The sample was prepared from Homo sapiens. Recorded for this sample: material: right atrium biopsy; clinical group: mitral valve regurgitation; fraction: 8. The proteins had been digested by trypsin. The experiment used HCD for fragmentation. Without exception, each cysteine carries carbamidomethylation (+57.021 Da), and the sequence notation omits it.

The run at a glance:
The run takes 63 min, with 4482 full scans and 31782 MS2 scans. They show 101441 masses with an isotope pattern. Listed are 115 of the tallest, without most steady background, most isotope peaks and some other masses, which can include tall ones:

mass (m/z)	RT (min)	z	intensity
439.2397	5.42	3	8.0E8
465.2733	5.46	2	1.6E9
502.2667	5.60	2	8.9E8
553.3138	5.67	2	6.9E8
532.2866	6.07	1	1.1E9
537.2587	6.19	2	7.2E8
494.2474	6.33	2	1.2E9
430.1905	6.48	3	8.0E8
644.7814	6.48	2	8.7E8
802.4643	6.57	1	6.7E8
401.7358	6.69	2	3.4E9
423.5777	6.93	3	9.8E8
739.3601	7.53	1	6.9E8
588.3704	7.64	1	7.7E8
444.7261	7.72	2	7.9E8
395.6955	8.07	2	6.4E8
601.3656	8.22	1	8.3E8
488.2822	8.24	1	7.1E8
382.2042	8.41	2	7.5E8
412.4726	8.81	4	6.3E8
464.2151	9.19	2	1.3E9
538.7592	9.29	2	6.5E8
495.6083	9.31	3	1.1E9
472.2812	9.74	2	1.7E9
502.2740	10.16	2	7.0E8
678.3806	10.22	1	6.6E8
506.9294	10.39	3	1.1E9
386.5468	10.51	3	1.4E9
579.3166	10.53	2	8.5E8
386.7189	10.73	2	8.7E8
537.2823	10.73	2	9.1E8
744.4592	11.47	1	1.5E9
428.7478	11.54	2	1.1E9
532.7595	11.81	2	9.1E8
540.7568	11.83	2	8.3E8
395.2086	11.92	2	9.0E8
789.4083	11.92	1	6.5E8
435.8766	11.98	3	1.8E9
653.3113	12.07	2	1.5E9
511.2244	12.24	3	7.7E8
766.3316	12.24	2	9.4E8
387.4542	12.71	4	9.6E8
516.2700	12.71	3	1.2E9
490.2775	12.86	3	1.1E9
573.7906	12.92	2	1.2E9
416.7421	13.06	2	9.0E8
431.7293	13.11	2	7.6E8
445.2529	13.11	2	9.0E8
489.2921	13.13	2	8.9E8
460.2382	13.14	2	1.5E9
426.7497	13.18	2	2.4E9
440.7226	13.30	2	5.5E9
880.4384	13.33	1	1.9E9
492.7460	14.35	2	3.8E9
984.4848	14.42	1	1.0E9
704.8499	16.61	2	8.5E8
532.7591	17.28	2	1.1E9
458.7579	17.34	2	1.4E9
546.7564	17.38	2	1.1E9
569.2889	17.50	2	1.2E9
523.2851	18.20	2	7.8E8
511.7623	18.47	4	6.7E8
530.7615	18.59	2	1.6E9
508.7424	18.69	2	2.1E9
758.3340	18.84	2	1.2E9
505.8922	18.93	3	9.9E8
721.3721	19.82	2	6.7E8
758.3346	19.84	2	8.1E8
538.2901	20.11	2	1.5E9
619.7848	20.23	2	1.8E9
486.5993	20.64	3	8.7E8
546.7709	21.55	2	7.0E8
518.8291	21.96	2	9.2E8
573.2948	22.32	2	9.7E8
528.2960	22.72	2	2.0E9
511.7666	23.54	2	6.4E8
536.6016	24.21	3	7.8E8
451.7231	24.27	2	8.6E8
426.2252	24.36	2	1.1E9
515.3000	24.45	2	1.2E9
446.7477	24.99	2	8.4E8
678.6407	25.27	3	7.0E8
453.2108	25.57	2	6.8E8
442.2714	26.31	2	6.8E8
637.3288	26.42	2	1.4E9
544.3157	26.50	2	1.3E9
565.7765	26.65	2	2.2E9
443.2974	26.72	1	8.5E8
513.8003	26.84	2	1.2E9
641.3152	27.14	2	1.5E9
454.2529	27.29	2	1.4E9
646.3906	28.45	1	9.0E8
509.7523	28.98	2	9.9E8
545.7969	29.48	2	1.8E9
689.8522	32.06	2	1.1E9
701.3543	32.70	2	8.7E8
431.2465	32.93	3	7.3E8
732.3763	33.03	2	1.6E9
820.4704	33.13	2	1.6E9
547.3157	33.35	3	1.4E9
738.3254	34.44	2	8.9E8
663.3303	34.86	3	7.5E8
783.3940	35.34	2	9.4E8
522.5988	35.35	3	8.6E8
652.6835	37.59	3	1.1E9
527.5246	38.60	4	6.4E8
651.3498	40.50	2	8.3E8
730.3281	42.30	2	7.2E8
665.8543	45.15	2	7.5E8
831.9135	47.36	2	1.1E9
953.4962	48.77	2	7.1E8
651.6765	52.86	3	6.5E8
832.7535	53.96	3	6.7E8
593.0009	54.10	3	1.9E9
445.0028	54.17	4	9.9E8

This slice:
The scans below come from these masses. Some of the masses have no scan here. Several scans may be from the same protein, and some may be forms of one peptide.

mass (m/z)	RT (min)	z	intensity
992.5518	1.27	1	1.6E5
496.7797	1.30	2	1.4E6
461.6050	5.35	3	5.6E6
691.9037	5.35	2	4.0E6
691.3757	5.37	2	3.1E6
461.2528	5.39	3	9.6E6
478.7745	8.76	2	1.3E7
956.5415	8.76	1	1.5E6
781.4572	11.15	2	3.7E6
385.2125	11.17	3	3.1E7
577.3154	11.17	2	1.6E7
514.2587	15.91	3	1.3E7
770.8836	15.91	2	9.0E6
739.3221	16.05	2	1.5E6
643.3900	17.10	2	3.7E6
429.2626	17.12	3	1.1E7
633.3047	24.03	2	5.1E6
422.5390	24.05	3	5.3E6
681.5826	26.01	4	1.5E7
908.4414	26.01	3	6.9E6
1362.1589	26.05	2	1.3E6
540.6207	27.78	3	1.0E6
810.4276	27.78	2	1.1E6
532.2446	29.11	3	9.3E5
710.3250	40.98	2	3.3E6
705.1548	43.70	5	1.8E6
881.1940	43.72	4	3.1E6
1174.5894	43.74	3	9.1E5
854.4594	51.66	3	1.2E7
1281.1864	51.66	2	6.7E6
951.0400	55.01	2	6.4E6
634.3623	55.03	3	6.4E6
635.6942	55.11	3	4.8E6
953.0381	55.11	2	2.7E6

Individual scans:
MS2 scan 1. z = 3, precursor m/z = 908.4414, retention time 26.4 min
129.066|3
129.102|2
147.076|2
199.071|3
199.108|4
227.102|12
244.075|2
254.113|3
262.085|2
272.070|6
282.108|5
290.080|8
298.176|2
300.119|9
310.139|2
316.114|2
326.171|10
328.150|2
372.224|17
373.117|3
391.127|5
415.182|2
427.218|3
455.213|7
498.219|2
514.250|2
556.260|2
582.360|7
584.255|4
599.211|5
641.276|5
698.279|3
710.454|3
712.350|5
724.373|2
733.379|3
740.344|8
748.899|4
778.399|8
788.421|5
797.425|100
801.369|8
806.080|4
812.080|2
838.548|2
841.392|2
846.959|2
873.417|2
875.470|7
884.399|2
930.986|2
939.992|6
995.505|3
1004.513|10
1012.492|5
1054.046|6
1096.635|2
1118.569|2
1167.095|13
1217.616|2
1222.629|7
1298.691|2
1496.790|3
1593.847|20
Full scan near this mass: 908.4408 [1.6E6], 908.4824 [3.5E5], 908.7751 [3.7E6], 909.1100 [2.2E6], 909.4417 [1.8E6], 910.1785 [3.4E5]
Potential peptides:
  ECTPEVEEGVPPTSDEEKKPIPGAK (prob. 0.99)
From: Small muscular protein (SMPX, Q9UHP9)
Matched peaks:
372.224 y4
582.360 y6
710.454 y7
838.548 y8
1096.635 y10
1298.691 y12
1496.790 y14
748.899 y14 2+
1593.847 y15
797.425 y15 2+
846.959 y16 2+
875.470 y17 2+
939.992 y18 2+
1004.513 y19 2+
1054.046 y20 2+
1118.569 y21 2+
1167.095 y22 2+
778.399 y22 3+
1217.616 y23 2+
812.080 y23 3+
290.080 b2
391.127 b3
129.102 y1-H2O
788.421 y15-H2O 2+
930.986 y18-H2O 2+
995.505 y19-H2O 2+
272.070 b2-H2O
373.117 b3-H2O
599.211 b5-H2O
698.279 b6-H2O
262.085 a2
129.066 internal GA
199.108 internal TP
227.102 internal PE
310.139 internal TPE-H2O
316.114 internal EEG
326.171 internal PEV
328.150 internal TPE
415.182 internal VEEG
427.218 internal TPEV
455.213 internal PEVE
498.219 internal PPTSD
584.255 internal PEVEE
641.276 internal PEVEEG

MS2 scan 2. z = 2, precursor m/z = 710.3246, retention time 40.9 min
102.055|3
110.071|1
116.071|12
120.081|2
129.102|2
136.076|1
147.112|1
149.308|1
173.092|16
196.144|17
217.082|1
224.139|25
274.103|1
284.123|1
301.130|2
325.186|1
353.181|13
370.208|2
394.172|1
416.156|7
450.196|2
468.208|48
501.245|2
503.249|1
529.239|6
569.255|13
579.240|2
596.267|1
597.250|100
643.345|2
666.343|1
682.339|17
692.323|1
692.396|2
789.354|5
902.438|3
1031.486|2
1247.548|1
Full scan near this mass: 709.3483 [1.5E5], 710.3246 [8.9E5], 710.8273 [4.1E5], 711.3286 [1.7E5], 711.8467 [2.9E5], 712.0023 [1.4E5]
Potential peptides:
  YHDIPYIESEGP (prob. 0.99)
From: Small membrane A-kinase anchor protein (C2orf88, Q9BSF0)
Matched peaks:
116.071 y1
173.092 y2
301.130 b2
416.156 b3
529.239 b4
789.354 b6
902.438 b7
1031.486 b8
1247.548 b10
284.123 y3-H2O
501.245 a4
102.055 imm E
110.071 imm H
136.076 imm Y

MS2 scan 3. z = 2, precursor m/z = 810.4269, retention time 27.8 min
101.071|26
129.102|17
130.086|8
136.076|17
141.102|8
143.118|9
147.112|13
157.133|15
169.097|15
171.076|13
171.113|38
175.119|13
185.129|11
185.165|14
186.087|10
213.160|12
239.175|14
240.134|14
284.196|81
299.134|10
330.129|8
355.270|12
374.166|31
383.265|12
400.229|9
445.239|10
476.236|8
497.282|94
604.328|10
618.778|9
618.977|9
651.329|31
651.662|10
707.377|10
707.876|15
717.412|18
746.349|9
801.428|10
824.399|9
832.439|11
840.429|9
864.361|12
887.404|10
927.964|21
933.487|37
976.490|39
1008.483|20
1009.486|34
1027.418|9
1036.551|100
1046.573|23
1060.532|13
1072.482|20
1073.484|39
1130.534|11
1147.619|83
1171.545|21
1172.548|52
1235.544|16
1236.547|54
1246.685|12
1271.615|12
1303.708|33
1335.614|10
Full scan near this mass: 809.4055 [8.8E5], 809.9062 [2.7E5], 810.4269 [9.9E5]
Potential peptides:
  STQGVTLTDLKEAEK (prob. 0.99)
From: Protein phosphatase 1 regulatory subunit 12C (PPP1R12C, Q9BZL4)
Matched peaks:
147.112 y1
476.236 y4
604.328 y5
717.412 y6
832.439 y7
933.487 y8
1046.573 y9
1147.619 y10
1246.685 y11
1303.708 y12
374.166 b4
129.102 y1-H2O
130.086 y1-NH3
707.377 y13-H2O 2+
707.876 y13-NH3 2+
171.076 b2-H2O
299.134 b3-H2O
801.428 precursor-H2O 2+
330.129 internal EAE
101.071 imm Q
Probable co-eluting peptide: VALVYGQM(ox)NEPPGAR (2+, m/z 809.40): b2 171.113, y1 175.119, b3 284.196, b4 383.265, y4 400.229, y5 497.282, y8 887.404, y10 1072.482, y11 1235.544

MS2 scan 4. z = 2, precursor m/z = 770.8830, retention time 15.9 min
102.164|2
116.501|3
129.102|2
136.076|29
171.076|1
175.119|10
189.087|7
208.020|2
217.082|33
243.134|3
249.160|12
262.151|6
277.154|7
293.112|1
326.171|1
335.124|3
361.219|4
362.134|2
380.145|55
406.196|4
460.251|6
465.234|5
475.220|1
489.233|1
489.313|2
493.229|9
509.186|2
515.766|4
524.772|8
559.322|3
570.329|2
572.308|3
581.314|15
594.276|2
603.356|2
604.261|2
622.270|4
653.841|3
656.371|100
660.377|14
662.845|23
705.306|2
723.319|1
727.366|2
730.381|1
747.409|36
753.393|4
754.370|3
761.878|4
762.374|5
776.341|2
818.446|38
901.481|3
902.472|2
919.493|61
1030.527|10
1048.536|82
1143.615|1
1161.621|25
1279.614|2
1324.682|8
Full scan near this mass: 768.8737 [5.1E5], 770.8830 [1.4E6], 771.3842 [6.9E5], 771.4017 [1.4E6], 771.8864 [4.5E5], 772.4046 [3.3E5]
Potential peptides:
  SEYIETASGNKVSR (prob. 0.99)
From: Dynactin subunit 5 (DCTN5, Q9BTE1)
Matched peaks:
175.119 y1
262.151 y2
361.219 y3
489.313 y4
603.356 y5
660.377 y6
747.409 y7
818.446 y8
919.493 y9
460.251 y9 2+
1048.536 y10
524.772 y10 2+
1161.621 y11
581.314 y11 2+
1324.682 y12
662.845 y12 2+
727.366 y13 2+
217.082 b2
380.145 b3
493.229 b4
622.270 b5
723.319 b6
1279.614 b12
730.381 y7-NH3
901.481 y9-H2O
902.472 y9-NH3
1030.527 y10-H2O
515.766 y10-H2O 2+
1143.615 y11-H2O
572.308 y11-H2O 2+
653.841 y12-H2O 2+
362.134 b3-H2O
475.220 b4-H2O
604.261 b5-H2O
705.306 b6-H2O
776.341 b7-H2O
189.087 a2
465.234 a4
594.276 a5
761.878 precursor-H2O 2+
762.374 precursor-NH3 2+
243.134 internal IE
249.160 internal YI-CO
277.154 internal YI
293.112 internal EY
406.196 internal EYI
136.076 imm Y

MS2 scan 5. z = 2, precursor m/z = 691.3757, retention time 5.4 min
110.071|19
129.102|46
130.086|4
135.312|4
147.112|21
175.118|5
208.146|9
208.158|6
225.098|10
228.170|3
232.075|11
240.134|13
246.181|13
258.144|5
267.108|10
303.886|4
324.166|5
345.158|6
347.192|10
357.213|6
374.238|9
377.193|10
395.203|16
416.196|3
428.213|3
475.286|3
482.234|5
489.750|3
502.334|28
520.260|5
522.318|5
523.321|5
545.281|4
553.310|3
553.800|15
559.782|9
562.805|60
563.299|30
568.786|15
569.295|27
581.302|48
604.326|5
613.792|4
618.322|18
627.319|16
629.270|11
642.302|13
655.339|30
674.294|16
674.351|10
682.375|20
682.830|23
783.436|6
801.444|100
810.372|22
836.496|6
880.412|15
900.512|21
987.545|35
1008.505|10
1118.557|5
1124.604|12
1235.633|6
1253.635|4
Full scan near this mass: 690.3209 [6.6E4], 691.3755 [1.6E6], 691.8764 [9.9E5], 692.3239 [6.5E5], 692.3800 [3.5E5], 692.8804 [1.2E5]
Potential peptides:
  KEHSVPSDKQVK (prob. 0.99)
From: Triadin (TRDN, Q13061)
Matched peaks:
147.112 y1
246.181 y2
374.238 y3
502.334 y4
801.444 y7
900.512 y8
987.545 y9
1124.604 y10
562.805 y10 2+
1253.635 y11
258.144 b2
395.203 b3
482.234 b4
581.302 b5
880.412 b8
1008.505 b9
568.786 b10 2+
1235.633 b11
618.322 b11 2+
129.102 y1-H2O
130.086 y1-NH3
228.170 y2-H2O
357.213 y3-NH3
783.436 y7-H2O
553.800 y10-H2O 2+
240.134 b2-H2O
377.193 b3-H2O
1118.557 b10-H2O
559.782 b10-H2O 2+
553.310 a5
682.375 precursor-H2O 2+
225.098 internal HS
267.108 internal EH
324.166 internal HSV
428.213 internal PSDK
655.339 internal PSDKQV
110.071 imm H

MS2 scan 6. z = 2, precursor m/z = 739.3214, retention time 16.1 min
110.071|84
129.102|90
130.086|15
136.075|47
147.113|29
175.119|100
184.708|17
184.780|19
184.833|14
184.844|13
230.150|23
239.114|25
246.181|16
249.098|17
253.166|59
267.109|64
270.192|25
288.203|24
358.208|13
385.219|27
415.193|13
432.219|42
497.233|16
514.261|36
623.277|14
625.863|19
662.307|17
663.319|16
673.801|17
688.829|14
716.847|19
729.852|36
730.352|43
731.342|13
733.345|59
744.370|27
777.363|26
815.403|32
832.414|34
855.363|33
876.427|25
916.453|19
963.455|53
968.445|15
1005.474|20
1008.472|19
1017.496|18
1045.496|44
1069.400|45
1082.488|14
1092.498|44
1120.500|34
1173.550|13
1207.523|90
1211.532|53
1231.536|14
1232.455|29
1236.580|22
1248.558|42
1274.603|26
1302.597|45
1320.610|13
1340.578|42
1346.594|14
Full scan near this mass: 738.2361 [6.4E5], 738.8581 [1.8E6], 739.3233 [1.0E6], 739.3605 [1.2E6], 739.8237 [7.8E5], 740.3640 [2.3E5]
Potential peptides:
  HEQ(deam)NIDCGGGYVK (prob. 0.90)
  HEQN(deam)IDCGGGYVK (prob. 0.10)
Same sequence; the site is what is uncertain.
From: Calreticulin (CALR, P27797)
Matched peaks (best match):
147.113 y1
246.181 y2
855.363 y8
968.445 y9
1082.488 y10
1211.532 y11
1340.578 y12
267.109 b2
623.277 b5
1069.400 b10
1232.455 b11
129.102 y1-H2O
130.086 y1-NH3
249.098 b2-H2O
239.114 a2
110.071 imm H
136.075 imm Y

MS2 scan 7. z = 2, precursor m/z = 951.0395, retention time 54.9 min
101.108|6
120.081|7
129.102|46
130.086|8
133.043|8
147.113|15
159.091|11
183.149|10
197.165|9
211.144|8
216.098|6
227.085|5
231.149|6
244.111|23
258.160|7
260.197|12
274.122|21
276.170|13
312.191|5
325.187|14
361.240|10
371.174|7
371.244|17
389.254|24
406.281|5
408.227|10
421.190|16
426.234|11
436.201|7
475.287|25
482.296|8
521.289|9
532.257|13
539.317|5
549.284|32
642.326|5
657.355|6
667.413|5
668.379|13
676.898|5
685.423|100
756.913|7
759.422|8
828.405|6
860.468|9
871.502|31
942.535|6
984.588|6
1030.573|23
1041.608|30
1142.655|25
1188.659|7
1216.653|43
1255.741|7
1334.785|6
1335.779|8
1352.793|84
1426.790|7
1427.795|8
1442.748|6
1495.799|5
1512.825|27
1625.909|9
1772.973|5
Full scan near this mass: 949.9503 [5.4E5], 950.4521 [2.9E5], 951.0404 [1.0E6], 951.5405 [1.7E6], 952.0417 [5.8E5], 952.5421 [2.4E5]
Potential peptides:
  KFICPLTGLWPINTLK (prob. 0.99)
From: Beta-2-glycoprotein 1 (APOH, P02749)
Matched peaks:
147.113 y1
260.197 y2
361.240 y3
475.287 y4
685.423 y6
871.502 y7
984.588 y8
1041.608 y9
1142.655 y10
1255.741 y11
1352.793 y12
676.898 y12 2+
1512.825 y13
756.913 y13 2+
1625.909 y14
1772.973 y15
276.170 b2
389.254 b3
549.284 b4
759.422 b6
860.468 b7
1030.573 b9
1216.653 b10
657.355 b11 2+
1426.790 b12
129.102 y1-H2O
130.086 y1-NH3
667.413 y6-H2O
1334.785 y12-H2O
1495.799 y13-NH3
258.160 b2-H2O
371.244 b3-H2O
532.257 b4-NH3
101.108 a1
521.289 a4
1188.659 a10
183.149 internal PL-CO
211.144 internal PL
216.098 internal NT
274.122 internal IC
312.191 internal PLT
325.187 internal PIN
371.174 internal ICP
421.190 internal FIC
426.234 internal PINT
482.296 internal PLTGL
539.317 internal PINTL
668.379 internal PLTGLW
120.081 imm F
133.043 imm C(cam)
159.091 imm W
1335.779 y12-H2O iso1
1427.795 b12 iso1

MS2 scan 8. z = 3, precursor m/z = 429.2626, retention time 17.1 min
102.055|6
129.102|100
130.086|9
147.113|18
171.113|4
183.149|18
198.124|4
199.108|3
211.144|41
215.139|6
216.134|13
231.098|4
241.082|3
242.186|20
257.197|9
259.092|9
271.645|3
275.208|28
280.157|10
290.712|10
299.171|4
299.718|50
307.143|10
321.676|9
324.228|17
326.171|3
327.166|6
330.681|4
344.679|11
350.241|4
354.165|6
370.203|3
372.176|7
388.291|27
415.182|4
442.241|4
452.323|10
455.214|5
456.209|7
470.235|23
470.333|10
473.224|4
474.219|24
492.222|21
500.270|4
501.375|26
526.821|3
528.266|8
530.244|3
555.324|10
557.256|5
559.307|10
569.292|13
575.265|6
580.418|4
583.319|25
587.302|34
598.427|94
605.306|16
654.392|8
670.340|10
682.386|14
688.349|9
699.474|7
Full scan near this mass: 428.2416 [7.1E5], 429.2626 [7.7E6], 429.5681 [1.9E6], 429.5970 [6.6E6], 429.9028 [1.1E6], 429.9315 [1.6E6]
Potential peptides:
  SKEQ(deam)LTPLIKK (prob. 0.99)
From: Apolipoprotein A-II (APOA2, P02652)
Matched peaks:
147.113 y1
275.208 y2
388.291 y3
501.375 y4
598.427 y5
299.718 y5 2+
699.474 y6
350.241 y6 2+
216.134 b2
474.219 b4
587.302 b5
688.349 b6
344.679 b6 2+
129.102 y1-H2O
130.086 y1-NH3
257.197 y2-H2O
526.821 y9-H2O 2+
198.124 b2-H2O
199.108 b2-NH3
327.166 b3-H2O
456.209 b4-H2O
569.292 b5-H2O
670.340 b6-H2O
559.307 a5
183.149 internal PL-CO
211.144 internal PL
215.139 internal LT
231.098 internal EQ(deam)-CO
241.082 internal EQ(deam)-H2O
242.186 internal IK
259.092 internal EQ(deam)
324.228 internal PLI
354.165 internal EQ(deam)L-H2O
372.176 internal EQ(deam)L
452.323 internal PLIK
473.224 internal EQ(deam)LT
500.270 internal KEQ(deam)L
102.055 imm E

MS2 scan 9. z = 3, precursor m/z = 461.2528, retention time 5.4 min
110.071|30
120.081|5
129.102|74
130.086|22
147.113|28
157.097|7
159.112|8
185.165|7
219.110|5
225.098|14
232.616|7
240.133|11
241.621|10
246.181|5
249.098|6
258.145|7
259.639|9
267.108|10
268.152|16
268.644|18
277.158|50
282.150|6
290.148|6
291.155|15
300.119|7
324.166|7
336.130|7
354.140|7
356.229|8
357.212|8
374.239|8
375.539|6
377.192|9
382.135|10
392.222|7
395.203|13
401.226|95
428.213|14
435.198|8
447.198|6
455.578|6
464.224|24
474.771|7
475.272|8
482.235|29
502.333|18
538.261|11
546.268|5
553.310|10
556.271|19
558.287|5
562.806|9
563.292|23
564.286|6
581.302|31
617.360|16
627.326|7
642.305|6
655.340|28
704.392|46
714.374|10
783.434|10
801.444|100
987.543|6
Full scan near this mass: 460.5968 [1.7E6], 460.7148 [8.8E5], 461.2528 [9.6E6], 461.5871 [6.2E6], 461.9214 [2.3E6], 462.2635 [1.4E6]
Same neutral mass as scan 5, in a different charge state and at about the same time. Shared peaks include that scan's b5, y1, y2, y3, y4, y7, y9 and y10 2+.
Potential peptides:
  KEHSVPSDKQVK (prob. 0.99)
From: Triadin (TRDN, Q13061)
Matched peaks:
147.113 y1
246.181 y2
374.239 y3
502.333 y4
617.360 y5
704.392 y6
801.444 y7
401.226 y7 2+
987.543 y9
562.806 y10 2+
375.539 y10 3+
627.326 y11 2+
258.145 b2
395.203 b3
482.235 b4
241.621 b4 2+
581.302 b5
291.155 b5 2+
129.102 y1-H2O
130.086 y1-NH3
356.229 y3-H2O
357.212 y3-NH3
783.434 y7-H2O
392.222 y7-H2O 2+
240.133 b2-H2O
377.192 b3-H2O
464.224 b4-H2O
232.616 b4-H2O 2+
563.292 b5-H2O
282.150 b5-H2O 2+
553.310 a5
455.578 precursor-NH3 3+
225.098 internal HS
249.098 internal EH-H2O
267.108 internal EH
300.119 internal PSD
324.166 internal HSV
336.130 internal EHS-H2O
354.140 internal EHS
428.213 internal PSDK
556.271 internal PSDKQ
655.340 internal PSDKQV
110.071 imm H

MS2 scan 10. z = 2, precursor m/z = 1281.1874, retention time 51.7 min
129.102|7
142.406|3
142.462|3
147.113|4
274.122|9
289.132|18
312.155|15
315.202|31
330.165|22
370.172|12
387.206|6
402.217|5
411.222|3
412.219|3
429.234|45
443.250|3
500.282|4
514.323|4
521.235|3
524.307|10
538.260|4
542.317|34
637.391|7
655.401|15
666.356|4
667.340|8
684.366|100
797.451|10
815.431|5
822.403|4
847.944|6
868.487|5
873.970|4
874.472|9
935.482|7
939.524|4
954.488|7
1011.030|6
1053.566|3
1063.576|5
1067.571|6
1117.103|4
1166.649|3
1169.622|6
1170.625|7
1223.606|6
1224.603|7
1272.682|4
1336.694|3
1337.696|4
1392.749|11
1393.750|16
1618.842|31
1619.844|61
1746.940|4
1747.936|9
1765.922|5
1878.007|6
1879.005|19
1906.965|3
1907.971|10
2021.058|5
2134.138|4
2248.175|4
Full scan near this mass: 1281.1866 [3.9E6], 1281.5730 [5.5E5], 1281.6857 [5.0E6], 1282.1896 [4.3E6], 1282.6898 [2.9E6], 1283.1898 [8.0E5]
Potential peptides:
  DTIVLLCKPEPELNAAIPSANPAK (prob. 0.99)
From: Programmed cell death 6-interacting protein (PDCD6IP, Q8WUM4)
Matched peaks:
147.113 y1
315.202 y3
500.282 y5
684.366 y7
797.451 y8
868.487 y9
939.524 y10
1053.566 y11
1166.649 y12
1392.749 y14
1618.842 y16
1746.940 y17
873.970 y17 2+
1906.965 y18
330.165 b3
429.234 b4
542.317 b5
655.401 b6
815.431 b7
1169.622 b10
1878.007 b17
129.102 y1-H2O
412.219 y4-NH3
666.356 y7-H2O
667.340 y7-NH3
312.155 b3-H2O
411.222 b4-H2O
524.307 b5-H2O
637.391 b6-H2O
514.323 a5
274.122 internal LC
289.132 internal CK
370.172 internal PSAN
387.206 internal LLC
402.217 internal LCK
538.260 internal PSANPA
1170.625 b10 iso1
1393.750 y14 iso1

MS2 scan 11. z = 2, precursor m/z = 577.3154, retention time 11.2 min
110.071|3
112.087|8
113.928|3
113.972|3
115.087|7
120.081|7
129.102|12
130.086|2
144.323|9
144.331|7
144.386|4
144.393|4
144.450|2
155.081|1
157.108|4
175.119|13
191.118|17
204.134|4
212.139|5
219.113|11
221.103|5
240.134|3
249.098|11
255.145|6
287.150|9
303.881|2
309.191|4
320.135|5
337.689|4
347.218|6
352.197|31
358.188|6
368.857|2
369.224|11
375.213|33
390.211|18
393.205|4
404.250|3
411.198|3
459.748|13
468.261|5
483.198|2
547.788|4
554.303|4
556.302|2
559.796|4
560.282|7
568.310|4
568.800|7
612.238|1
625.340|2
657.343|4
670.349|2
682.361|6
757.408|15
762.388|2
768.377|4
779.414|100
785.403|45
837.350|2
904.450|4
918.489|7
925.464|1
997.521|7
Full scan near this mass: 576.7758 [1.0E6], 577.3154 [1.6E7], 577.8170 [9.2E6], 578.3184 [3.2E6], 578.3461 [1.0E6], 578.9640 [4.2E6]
Potential peptides:
  AFRPGAGQPPR (prob. 0.99)
From: Small muscular protein (SMPX, Q9UHP9)
Matched peaks:
175.119 y1
369.224 y3
554.303 y5
625.340 y6
682.361 y7
779.414 y8
390.211 y8 2+
468.261 y9 2+
219.113 b2
375.213 b3
657.343 b7
785.403 b8
393.205 b8 2+
157.108 y1-H2O
255.145 y2-NH3
352.197 y3-NH3
762.388 y8-NH3
918.489 y9-NH3
459.748 y9-NH3 2+
358.188 b3-NH3
768.377 b8-NH3
191.118 a2
347.218 a3
757.408 a8
568.310 precursor-H2O 2+
568.800 precursor-NH3 2+
155.081 internal PG
411.198 internal PGAGQ
112.087 imm R-NH3
120.081 imm F

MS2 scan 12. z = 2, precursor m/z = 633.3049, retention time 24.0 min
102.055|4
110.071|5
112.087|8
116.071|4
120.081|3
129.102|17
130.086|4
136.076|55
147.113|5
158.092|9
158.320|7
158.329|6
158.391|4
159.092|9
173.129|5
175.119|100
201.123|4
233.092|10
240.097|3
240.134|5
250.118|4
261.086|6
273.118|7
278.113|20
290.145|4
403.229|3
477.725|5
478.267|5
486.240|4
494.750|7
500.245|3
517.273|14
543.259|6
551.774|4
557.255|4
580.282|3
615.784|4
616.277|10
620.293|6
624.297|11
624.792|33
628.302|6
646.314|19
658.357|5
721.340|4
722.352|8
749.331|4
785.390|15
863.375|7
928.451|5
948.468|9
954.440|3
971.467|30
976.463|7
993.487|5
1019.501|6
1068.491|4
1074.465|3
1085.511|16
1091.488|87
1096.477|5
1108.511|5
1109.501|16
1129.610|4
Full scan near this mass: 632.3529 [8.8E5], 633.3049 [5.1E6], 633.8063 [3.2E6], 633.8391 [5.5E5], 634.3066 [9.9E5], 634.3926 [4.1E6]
Potential peptides:
  YNWRENLDR (prob. 0.99)
From: Prothrombin (F2, P00734)
Matched peaks:
175.119 y1
290.145 y2
403.229 y3
517.273 y4
646.314 y5
494.750 y7 2+
551.774 y8 2+
278.113 b2
620.293 b4
749.331 b5
863.375 b6
976.463 b7
1091.488 b8
158.092 y1-NH3
273.118 y2-NH3
500.245 y4-NH3
628.302 y5-H2O
785.390 y6-NH3
971.467 y7-NH3
486.240 y7-NH3 2+
1085.511 y8-NH3
543.259 y8-NH3 2+
261.086 b2-NH3
1074.465 b8-NH3
250.118 a2
721.340 a5
948.468 a7
624.297 precursor-H2O 2+
624.792 precursor-NH3 2+
102.055 imm E
112.087 imm R-NH3
136.076 imm Y
159.092 imm W

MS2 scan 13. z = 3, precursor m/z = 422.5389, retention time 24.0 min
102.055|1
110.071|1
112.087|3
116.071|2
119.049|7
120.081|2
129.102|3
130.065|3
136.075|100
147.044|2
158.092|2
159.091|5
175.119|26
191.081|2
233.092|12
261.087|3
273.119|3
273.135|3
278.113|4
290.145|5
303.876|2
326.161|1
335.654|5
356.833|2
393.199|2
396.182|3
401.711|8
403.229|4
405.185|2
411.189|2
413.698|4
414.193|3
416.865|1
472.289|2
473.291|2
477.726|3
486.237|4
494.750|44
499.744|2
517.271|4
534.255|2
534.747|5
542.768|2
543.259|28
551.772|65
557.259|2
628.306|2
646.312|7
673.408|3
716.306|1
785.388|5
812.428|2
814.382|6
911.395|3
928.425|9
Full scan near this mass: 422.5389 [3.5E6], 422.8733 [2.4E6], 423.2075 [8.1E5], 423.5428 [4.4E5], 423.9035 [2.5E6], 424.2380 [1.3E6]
Same neutral mass as scan 12, in a different charge state and at about the same time. Shared peaks include scan 12's b2, y1, y2, y3, y4, y5, y7 2+ and y8 2+.
Potential peptides:
  YNWRENLDR (prob. 0.99)
From: Prothrombin (F2, P00734)
Matched peaks:
175.119 y1
290.145 y2
403.229 y3
517.271 y4
646.312 y5
401.711 y6 2+
494.750 y7 2+
551.772 y8 2+
278.113 b2
158.092 y1-NH3
273.119 y2-NH3
628.306 y5-H2O
785.388 y6-NH3
393.199 y6-NH3 2+
486.237 y7-NH3 2+
542.768 y8-H2O 2+
543.259 y8-NH3 2+
261.087 b2-NH3
416.865 precursor-NH3 3+
102.055 imm E
112.087 imm R-NH3
136.075 imm Y
159.091 imm W

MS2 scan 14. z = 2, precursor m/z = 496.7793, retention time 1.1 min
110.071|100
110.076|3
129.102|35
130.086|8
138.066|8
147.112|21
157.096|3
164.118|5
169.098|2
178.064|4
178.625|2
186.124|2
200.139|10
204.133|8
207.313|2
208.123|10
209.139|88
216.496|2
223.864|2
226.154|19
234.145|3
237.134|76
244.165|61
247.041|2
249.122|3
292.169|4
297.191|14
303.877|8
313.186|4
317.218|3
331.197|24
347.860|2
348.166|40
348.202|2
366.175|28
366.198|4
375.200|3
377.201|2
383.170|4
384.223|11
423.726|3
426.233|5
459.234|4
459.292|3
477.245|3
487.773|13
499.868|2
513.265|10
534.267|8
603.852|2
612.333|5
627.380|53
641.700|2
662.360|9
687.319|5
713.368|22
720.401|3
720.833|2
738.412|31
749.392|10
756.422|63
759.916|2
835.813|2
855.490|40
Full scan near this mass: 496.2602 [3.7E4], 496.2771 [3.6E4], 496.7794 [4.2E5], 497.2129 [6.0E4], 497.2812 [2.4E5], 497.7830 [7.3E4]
Potential peptides:
  HVEPAKSPK (prob. 0.99)
From: Triadin (TRDN, Q13061)
Matched peaks:
147.112 y1
244.165 y2
331.197 y3
459.292 y4
627.380 y6
756.422 y7
855.490 y8
237.134 b2
366.175 b3
534.267 b5
662.360 b6
749.392 b7
375.200 b7 2+
423.726 b8 2+
129.102 y1-H2O
130.086 y1-NH3
226.154 y2-H2O
313.186 y3-H2O
738.412 y7-H2O
348.166 b3-H2O
366.198 b7-H2O 2+
209.139 a2
487.773 precursor-H2O 2+
169.098 internal PA
200.139 internal AK
297.191 internal PAK
384.223 internal PAKS
426.233 internal EPAK
110.071 imm H

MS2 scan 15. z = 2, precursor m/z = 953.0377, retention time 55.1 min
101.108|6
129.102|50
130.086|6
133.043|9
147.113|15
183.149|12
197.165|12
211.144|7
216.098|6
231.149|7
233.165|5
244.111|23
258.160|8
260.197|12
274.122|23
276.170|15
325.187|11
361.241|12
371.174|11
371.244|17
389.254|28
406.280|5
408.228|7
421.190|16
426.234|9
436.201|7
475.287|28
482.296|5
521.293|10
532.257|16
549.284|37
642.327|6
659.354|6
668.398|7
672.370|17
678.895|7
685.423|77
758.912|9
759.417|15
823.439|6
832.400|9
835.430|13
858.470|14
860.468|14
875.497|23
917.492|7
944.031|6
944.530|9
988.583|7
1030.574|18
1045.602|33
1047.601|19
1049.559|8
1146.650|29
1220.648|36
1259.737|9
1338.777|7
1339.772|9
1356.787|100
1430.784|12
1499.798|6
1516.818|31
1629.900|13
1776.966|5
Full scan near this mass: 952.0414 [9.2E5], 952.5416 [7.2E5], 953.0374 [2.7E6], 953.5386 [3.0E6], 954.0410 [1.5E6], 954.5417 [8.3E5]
Relative to scan 7, the neutral mass is about 4.00 Da heavier. Shared peaks include scan 7's b6, b7, b9, y1, y2, y3, y4 and y6. Shifted by that mass, divided by the ion's charge: scan 7's b10 to 1220.648, b11 2+ to 659.354, b12 to 1430.784, y7 to 875.497, y8 to 988.583.
Potential peptides:
  KFICPLTGLW(kyn)PINTLK (prob. 0.90)
From: Beta-2-glycoprotein 1 (APOH, P02749)
Matched peaks:
147.113 y1
260.197 y2
361.241 y3
475.287 y4
685.423 y6
875.497 y7
988.583 y8
1045.602 y9
1146.650 y10
1259.737 y11
1356.787 y12
678.895 y12 2+
1516.818 y13
758.912 y13 2+
1629.900 y14
1776.966 y15
276.170 b2
389.254 b3
549.284 b4
759.417 b6
860.468 b7
917.492 b8
1030.574 b9
1220.648 b10
659.354 b11 2+
1430.784 b12
823.439 b14 2+
129.102 y1-H2O
130.086 y1-NH3
668.398 y6-NH3
858.470 y7-NH3
1338.777 y12-H2O
1339.772 y12-NH3
1499.798 y13-NH3
258.160 b2-H2O
371.244 b3-H2O
532.257 b4-NH3
101.108 a1
521.293 a4
944.031 precursor-H2O 2+
944.530 precursor-NH3 2+
183.149 internal PL-CO
211.144 internal PL
216.098 internal NT
274.122 internal IC
325.187 internal PIN
371.174 internal ICP
421.190 internal FIC
426.234 internal PINT
482.296 internal PLTGL
672.370 internal PLTGLW(kyn)
133.043 imm C(cam)

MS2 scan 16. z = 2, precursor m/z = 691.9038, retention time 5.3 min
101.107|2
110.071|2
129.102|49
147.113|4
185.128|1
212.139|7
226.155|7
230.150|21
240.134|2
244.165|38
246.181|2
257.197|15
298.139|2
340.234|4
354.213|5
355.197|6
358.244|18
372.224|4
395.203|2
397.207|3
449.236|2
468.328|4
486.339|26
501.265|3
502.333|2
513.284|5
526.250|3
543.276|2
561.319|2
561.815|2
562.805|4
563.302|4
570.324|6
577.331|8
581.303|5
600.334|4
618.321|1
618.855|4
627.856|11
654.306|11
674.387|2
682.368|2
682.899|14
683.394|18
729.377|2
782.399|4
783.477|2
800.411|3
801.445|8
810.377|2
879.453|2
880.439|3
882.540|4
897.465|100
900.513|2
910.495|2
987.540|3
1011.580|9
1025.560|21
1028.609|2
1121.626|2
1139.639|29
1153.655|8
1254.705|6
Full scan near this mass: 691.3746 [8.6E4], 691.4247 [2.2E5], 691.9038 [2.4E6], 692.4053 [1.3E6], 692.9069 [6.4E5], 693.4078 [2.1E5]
Potential peptides:
  KTKKPAEVEQPK (prob. 0.99)
From: Triadin (TRDN, Q13061)
Matched peaks:
147.113 y1
244.165 y2
372.224 y3
501.265 y4
600.334 y5
729.377 y6
800.411 y7
897.465 y8
449.236 y8 2+
1025.560 y9
513.284 y9 2+
1153.655 y10
577.331 y10 2+
1254.705 y11
627.856 y11 2+
230.150 b2
358.244 b3
486.339 b4
783.477 b7
882.540 b8
1011.580 b9
1139.639 b10
570.324 b10 2+
618.855 b11 2+
129.102 y1-H2O
226.155 y2-H2O
354.213 y3-H2O
355.197 y3-NH3
782.399 y7-H2O
879.453 y8-H2O
880.439 y8-NH3
212.139 b2-H2O
340.234 b3-H2O
468.328 b4-H2O
1121.626 b10-H2O
561.319 b10-H2O 2+
561.815 b10-NH3 2+
101.107 a1
682.899 precursor-H2O 2+
683.394 precursor-NH3 2+
257.197 internal KK
298.139 internal PAE
397.207 internal PAEV
526.250 internal PAEVE
654.306 internal PAEVEQ
Probable co-eluting peptide: KEHSVPSDKQVK (2+, m/z 691.38): y2 246.181, b3 395.203, y4 502.333, b5 581.303, y7 801.445, y8 900.513, y9 987.540

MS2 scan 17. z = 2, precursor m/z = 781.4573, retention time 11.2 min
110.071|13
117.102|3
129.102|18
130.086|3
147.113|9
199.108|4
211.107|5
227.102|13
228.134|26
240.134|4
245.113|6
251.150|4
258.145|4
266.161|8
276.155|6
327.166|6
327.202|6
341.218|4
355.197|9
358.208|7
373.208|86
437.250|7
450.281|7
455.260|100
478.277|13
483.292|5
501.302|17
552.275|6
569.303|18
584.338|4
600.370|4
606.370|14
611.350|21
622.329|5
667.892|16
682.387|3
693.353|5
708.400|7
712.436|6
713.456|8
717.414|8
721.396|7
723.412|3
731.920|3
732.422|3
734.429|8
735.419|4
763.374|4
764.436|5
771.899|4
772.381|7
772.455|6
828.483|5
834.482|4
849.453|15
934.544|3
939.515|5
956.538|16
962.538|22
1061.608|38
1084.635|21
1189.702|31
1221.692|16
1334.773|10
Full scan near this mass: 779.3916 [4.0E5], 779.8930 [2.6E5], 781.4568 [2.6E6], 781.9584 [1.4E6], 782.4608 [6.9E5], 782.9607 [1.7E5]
Potential peptides:
  VQIHKQDIVKPEK (prob. 0.99)
From: Triadin (TRDN, Q13061)
Matched peaks:
147.113 y1
276.155 y2
373.208 y3
501.302 y4
600.370 y5
713.456 y6
828.483 y7
956.538 y8
1084.635 y9
1221.692 y10
611.350 y10 2+
1334.773 y11
667.892 y11 2+
731.920 y12 2+
228.134 b2
341.218 b3
478.277 b4
606.370 b5
734.429 b6
849.453 b7
962.538 b8
1061.608 b9
1189.702 b10
708.400 b12 2+
129.102 y1-H2O
130.086 y1-NH3
258.145 y2-H2O
355.197 y3-H2O
483.292 y4-H2O
939.515 y8-NH3
723.412 y12-NH3 2+
211.107 b2-NH3
450.281 a4
934.544 a8
772.455 precursor-H2O 2+
199.108 internal PE-CO
227.102 internal PE
251.150 internal IH
266.161 internal HK
110.071 imm H
732.422 y12 2+ iso1

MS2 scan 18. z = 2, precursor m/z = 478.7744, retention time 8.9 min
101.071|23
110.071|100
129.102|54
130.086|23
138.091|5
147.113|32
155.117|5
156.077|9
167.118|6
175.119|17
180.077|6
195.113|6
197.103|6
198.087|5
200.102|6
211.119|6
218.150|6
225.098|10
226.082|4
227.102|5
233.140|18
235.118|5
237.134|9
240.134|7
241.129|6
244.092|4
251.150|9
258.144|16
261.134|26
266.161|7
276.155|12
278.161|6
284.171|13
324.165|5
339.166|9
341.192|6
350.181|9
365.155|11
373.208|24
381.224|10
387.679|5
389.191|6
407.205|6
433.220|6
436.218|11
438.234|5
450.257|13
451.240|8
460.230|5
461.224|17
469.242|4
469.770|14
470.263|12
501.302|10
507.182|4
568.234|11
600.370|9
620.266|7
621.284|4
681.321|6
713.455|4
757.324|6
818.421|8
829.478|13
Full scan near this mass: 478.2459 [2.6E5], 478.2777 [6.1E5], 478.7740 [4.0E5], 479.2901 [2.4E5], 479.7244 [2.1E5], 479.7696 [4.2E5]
Against scan 17, this peptide measures about 605.37 Da lighter. Shared peaks include that scan's y1, y2, y3, y4, y5 and y6. Shifted by that mass: that scan's b7 to 244.092 (b2 here).
Potential peptides:
  QDIVKPEK (prob. 0.99)
From: Triadin (TRDN, Q13061)
Matched peaks:
147.113 y1
276.155 y2
373.208 y3
501.302 y4
600.370 y5
713.455 y6
244.092 b2
129.102 y1-H2O
130.086 y1-NH3
258.144 y2-H2O
226.082 b2-H2O
339.166 b3-H2O
438.234 b4-H2O
101.071 a1
469.770 precursor-H2O 2+
470.263 precursor-NH3 2+

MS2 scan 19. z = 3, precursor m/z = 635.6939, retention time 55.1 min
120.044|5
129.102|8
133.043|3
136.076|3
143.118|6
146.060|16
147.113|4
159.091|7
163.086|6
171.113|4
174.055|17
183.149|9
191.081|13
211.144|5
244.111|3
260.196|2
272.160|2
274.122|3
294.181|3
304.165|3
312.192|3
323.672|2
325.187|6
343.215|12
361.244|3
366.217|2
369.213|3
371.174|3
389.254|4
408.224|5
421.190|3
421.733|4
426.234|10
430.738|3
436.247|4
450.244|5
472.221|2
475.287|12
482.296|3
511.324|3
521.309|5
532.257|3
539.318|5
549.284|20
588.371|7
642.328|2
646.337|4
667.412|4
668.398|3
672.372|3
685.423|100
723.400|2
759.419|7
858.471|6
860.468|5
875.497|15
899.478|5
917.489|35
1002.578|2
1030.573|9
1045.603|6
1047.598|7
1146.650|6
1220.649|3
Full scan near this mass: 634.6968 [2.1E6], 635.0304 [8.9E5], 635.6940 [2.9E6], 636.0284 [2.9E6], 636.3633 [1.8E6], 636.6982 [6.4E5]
Same neutral mass as scan 15, in a different charge state and at about the same time. Shared peaks include scan 15's y1, y2, y3, y4, y6, y7, y9 and y10.
Potential peptides:
  KFICPLTGLW(kyn)PINTLK (prob. 0.90)
From: Beta-2-glycoprotein 1 (APOH, P02749)
Matched peaks:
147.113 y1
260.196 y2
361.244 y3
475.287 y4
588.371 y5
685.423 y6
343.215 y6 2+
875.497 y7
1045.603 y9
1146.650 y10
389.254 b3
549.284 b4
646.337 b5
323.672 b5 2+
759.419 b6
860.468 b7
430.738 b7 2+
917.489 b8
1030.573 b9
1220.649 b10
129.102 y1-H2O
667.412 y6-H2O
668.398 y6-NH3
858.471 y7-NH3
532.257 b4-NH3
421.733 b7-H2O 2+
899.478 b8-H2O
450.244 b8-H2O 2+
1002.578 a9
143.118 internal GL-CO
171.113 internal GL
183.149 internal PL-CO
211.144 internal PL
272.160 internal LTG
274.122 internal IC
294.181 internal PLT-H2O
304.165 internal LW(kyn)
312.192 internal PLT
325.187 internal PIN
369.213 internal PLTG
371.174 internal ICP
421.190 internal FIC
426.234 internal PINT
472.221 internal CPLT
482.296 internal PLTGL
539.318 internal PINTL
672.372 internal PLTGLW(kyn)
133.043 imm C(cam)
159.091 imm W

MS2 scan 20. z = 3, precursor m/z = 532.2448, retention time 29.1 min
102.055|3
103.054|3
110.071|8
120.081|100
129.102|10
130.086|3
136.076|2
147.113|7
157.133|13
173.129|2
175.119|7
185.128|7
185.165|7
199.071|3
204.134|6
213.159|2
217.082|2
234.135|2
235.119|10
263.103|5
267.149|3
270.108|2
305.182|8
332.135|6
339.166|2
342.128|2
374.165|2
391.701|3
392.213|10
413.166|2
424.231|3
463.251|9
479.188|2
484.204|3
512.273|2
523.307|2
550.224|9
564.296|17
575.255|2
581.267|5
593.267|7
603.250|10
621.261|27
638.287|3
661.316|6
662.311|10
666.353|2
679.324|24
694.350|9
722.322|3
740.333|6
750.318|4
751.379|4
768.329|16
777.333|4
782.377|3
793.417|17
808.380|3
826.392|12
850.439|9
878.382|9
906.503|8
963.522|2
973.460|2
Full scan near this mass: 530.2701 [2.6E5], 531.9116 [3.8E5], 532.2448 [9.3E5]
Potential peptides: no confident match
Several fragments fit a peptide of similar m/z: HPDEAAFFDTASTGK (3+, m/z 531.91): y1 147.113, y2 204.134, b2 235.119, y3 305.182, y4 392.213, y5 463.251, b4 479.188, b5 550.224, y6 564.296, b6 621.261, y7 679.324, b7 768.329, y8 826.392, y9 973.460

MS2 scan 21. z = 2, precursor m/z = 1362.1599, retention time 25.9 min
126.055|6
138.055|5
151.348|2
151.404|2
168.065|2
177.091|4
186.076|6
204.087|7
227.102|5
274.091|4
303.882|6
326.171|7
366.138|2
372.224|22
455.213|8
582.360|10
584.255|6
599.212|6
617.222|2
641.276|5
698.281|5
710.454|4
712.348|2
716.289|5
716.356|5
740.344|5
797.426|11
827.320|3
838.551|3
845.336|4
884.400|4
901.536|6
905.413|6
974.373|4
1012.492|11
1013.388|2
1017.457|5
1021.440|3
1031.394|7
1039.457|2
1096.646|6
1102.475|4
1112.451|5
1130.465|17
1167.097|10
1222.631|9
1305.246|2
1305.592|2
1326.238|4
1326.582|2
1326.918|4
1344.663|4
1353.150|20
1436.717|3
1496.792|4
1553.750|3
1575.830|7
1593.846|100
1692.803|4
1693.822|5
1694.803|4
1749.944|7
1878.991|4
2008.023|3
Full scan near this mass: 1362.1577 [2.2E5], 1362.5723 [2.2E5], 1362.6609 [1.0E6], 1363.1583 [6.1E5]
The same neutral mass as scan 1, at another charge. Shared peaks include scan 1's y4, y6, y7, y8, y14, y15, y15 2+ and y22 2+.
Potential peptides:
  ECTPEVEEGVPPTSDEEKKPIPGAK (prob. 0.99)
From: Small muscular protein (SMPX, Q9UHP9)
Matched peaks:
372.224 y4
582.360 y6
710.454 y7
838.551 y8
1496.792 y14
1593.846 y15
797.426 y15 2+
1749.944 y17
1878.991 y18
2008.023 y19
1167.097 y22 2+
617.222 b5
716.289 b6
845.336 b7
974.373 b8
1031.394 b9
1130.465 b10
1575.830 y15-H2O
599.212 b5-H2O
698.281 b6-H2O
827.320 b7-H2O
1013.388 b9-H2O
1112.451 b10-H2O
1102.475 a10
1353.150 precursor-H2O 2+
227.102 internal PE
326.171 internal PEV
455.213 internal PEVE
584.255 internal PEVEE
641.276 internal PEVEEG

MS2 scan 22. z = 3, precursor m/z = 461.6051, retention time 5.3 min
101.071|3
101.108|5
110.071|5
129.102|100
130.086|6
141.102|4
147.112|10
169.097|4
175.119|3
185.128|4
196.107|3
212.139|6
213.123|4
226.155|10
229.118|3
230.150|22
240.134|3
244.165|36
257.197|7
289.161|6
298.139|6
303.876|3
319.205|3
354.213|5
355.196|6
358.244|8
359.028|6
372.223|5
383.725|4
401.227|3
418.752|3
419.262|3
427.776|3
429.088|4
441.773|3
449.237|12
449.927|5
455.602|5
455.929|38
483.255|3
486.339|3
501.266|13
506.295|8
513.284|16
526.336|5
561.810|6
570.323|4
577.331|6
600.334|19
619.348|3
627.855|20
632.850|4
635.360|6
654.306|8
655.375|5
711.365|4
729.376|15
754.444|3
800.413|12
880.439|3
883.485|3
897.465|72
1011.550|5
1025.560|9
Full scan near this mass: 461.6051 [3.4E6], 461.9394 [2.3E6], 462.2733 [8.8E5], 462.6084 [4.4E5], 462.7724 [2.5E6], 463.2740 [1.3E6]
The same neutral mass as scan 16, at another charge and at about the same time. Recurring here: that scan's y6, y7, y8, y8 2+, y9, y9 2+, y10 2+ and y11 2+.
Potential peptides:
  KTKKPAEVEQPK (prob. 0.99)
From: Triadin (TRDN, Q13061)
Matched peaks:
147.112 y1
244.165 y2
372.223 y3
501.266 y4
600.334 y5
729.376 y6
800.413 y7
897.465 y8
449.237 y8 2+
1025.560 y9
513.284 y9 2+
577.331 y10 2+
627.855 y11 2+
230.150 b2
358.244 b3
486.339 b4
441.773 b8 2+
506.295 b9 2+
570.323 b10 2+
129.102 y1-H2O
130.086 y1-NH3
226.155 y2-H2O
354.213 y3-H2O
355.196 y3-NH3
483.255 y4-H2O
711.365 y6-H2O
880.439 y8-NH3
212.139 b2-H2O
213.123 b2-NH3
319.205 b6-NH3 2+
383.725 b7-NH3 2+
561.810 b10-NH3 2+
101.108 a1
455.602 precursor-H2O 3+
455.929 precursor-NH3 3+
141.102 internal PA-CO
169.097 internal PA
229.118 internal EV
257.197 internal KK
298.139 internal PAE
654.306 internal PAEVEQ
101.071 imm Q

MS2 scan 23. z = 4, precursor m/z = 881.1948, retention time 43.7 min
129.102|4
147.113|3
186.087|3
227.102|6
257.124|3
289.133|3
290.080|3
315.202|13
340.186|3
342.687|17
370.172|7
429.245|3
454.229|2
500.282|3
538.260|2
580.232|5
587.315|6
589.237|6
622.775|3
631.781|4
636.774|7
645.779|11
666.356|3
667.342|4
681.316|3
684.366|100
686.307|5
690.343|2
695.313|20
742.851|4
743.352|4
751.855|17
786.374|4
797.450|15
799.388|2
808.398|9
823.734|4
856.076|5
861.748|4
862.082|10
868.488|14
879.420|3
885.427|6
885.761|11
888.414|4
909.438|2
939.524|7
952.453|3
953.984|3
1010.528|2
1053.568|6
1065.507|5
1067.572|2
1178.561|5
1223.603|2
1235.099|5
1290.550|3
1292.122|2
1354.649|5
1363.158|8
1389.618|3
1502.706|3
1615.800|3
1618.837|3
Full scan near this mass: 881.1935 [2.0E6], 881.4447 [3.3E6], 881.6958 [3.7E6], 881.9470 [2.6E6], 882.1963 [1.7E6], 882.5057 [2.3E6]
Relative to scan 10, the neutral mass is about 960.39 Da heavier. Shared peaks include that scan's y3, y5, y7, y8, y9, y10, y11 and y16. Moved by the same mass: that scan's b3 to 1290.550 (b10 here), b4 to 1389.618 (b11 here), b5 to 1502.706 (b12 here), b6 to 1615.800 (b13 here).
Potential peptides:
  ECYQSHRDTIVLLCKPEPELNAAIPSANPAK (prob. 0.99)
From: Programmed cell death 6-interacting protein (PDCD6IP, Q8WUM4)
Matched peaks:
147.113 y1
315.202 y3
429.245 y4
500.282 y5
587.315 y6
684.366 y7
342.687 y7 2+
797.450 y8
868.488 y9
939.524 y10
1053.568 y11
1618.837 y16
953.984 y18 2+
1010.528 y19 2+
290.080 b2
589.237 b9 2+
1290.550 b10
645.779 b10 2+
1389.618 b11
695.313 b11 2+
1502.706 b12
751.855 b12 2+
1615.800 b13
808.398 b13 2+
888.414 b14 2+
952.453 b15 2+
1065.507 b17 2+
1178.561 b19 2+
1235.099 b20 2+
823.734 b20 3+
1292.122 b21 2+
861.748 b21 3+
885.427 b22 3+
1363.158 b23 2+
129.102 y1-H2O
666.356 y7-H2O
667.342 y7-NH3
580.232 b9-H2O 2+
636.774 b10-H2O 2+
686.307 b11-H2O 2+
742.851 b12-H2O 2+
799.388 b13-H2O 2+
1354.649 b23-NH3 2+
186.087 internal NA
227.102 internal PE
257.124 internal NAA
289.133 internal CK
340.186 internal PEL
370.172 internal PSAN
454.229 internal PELN
538.260 internal PSANPA
743.352 b12-H2O 2+ iso1
862.082 b21 3+ iso1
885.761 b22 3+ iso1

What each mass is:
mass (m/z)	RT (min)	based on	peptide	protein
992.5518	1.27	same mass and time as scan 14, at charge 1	HVEPAKSPK	TRDN
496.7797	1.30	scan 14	HVEPAKSPK	TRDN
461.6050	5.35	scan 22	KTKKPAEVEQPK	TRDN
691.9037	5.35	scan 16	KTKKPAEVEQPK	TRDN
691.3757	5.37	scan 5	KEHSVPSDKQVK	TRDN
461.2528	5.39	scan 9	KEHSVPSDKQVK	TRDN
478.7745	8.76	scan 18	QDIVKPEK	TRDN
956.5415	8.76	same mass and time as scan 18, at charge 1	QDIVKPEK	TRDN
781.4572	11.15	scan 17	VQIHKQDIVKPEK	TRDN
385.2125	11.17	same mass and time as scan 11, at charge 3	AFRPGAGQPPR	SMPX
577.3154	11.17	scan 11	AFRPGAGQPPR	SMPX
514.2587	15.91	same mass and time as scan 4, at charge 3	SEYIETASGNKVSR	DCTN5
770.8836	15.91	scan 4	SEYIETASGNKVSR	DCTN5
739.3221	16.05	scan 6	HEQ(deam)NIDCGGGYVK (site uncertain)	CALR
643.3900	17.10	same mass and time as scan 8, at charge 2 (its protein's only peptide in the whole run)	SKEQ(deam)LTPLIKK	APOA2 (rests on one peptide)
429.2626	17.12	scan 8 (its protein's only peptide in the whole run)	SKEQ(deam)LTPLIKK	APOA2 (rests on one peptide)
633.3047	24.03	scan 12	YNWRENLDR	F2
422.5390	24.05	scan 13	YNWRENLDR	F2
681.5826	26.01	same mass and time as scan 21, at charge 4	ECTPEVEEGVPPTSDEEKKPIPGAK	SMPX
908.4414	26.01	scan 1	ECTPEVEEGVPPTSDEEKKPIPGAK	SMPX
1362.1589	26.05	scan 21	ECTPEVEEGVPPTSDEEKKPIPGAK	SMPX
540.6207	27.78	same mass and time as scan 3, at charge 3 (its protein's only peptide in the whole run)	STQGVTLTDLKEAEK	PPP1R12C (rests on one peptide)
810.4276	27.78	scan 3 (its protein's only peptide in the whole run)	STQGVTLTDLKEAEK	PPP1R12C (rests on one peptide)
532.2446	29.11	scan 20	no label	-
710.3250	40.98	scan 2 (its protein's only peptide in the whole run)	YHDIPYIESEGP	C2orf88 (rests on one peptide)
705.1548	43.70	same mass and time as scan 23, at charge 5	ECYQSHRDTIVLLCKPEPELNAAIPSANPAK	PDCD6IP
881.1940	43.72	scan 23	ECYQSHRDTIVLLCKPEPELNAAIPSANPAK	PDCD6IP
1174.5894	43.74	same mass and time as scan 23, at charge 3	ECYQSHRDTIVLLCKPEPELNAAIPSANPAK	PDCD6IP
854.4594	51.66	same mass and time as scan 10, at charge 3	DTIVLLCKPEPELNAAIPSANPAK	PDCD6IP
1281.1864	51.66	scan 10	DTIVLLCKPEPELNAAIPSANPAK	PDCD6IP
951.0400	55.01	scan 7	KFICPLTGLWPINTLK	APOH
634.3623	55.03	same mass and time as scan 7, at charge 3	KFICPLTGLWPINTLK	APOH
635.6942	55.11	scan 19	KFICPLTGLW(kyn)PINTLK	APOH
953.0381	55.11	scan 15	KFICPLTGLW(kyn)PINTLK	APOH

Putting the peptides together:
- Scans 1, 11 and 21: 2 peptides of Small muscular protein (SMPX, Q9UHP9). These scans cover residues 24-34 and 37-61 of its 88 residues.
- Scans 5, 9, 14, 16, 17, 18 and 22: 5 peptides of Triadin (TRDN, Q13061). These scans cover residues 382-393, 403-423 and 538-550 of its 729 residues.
- Scans 10 and 23: 2 peptides of Programmed cell death 6-interacting protein (PDCD6IP, Q8WUM4). These scans cover residues 511-541 of its 868 residues.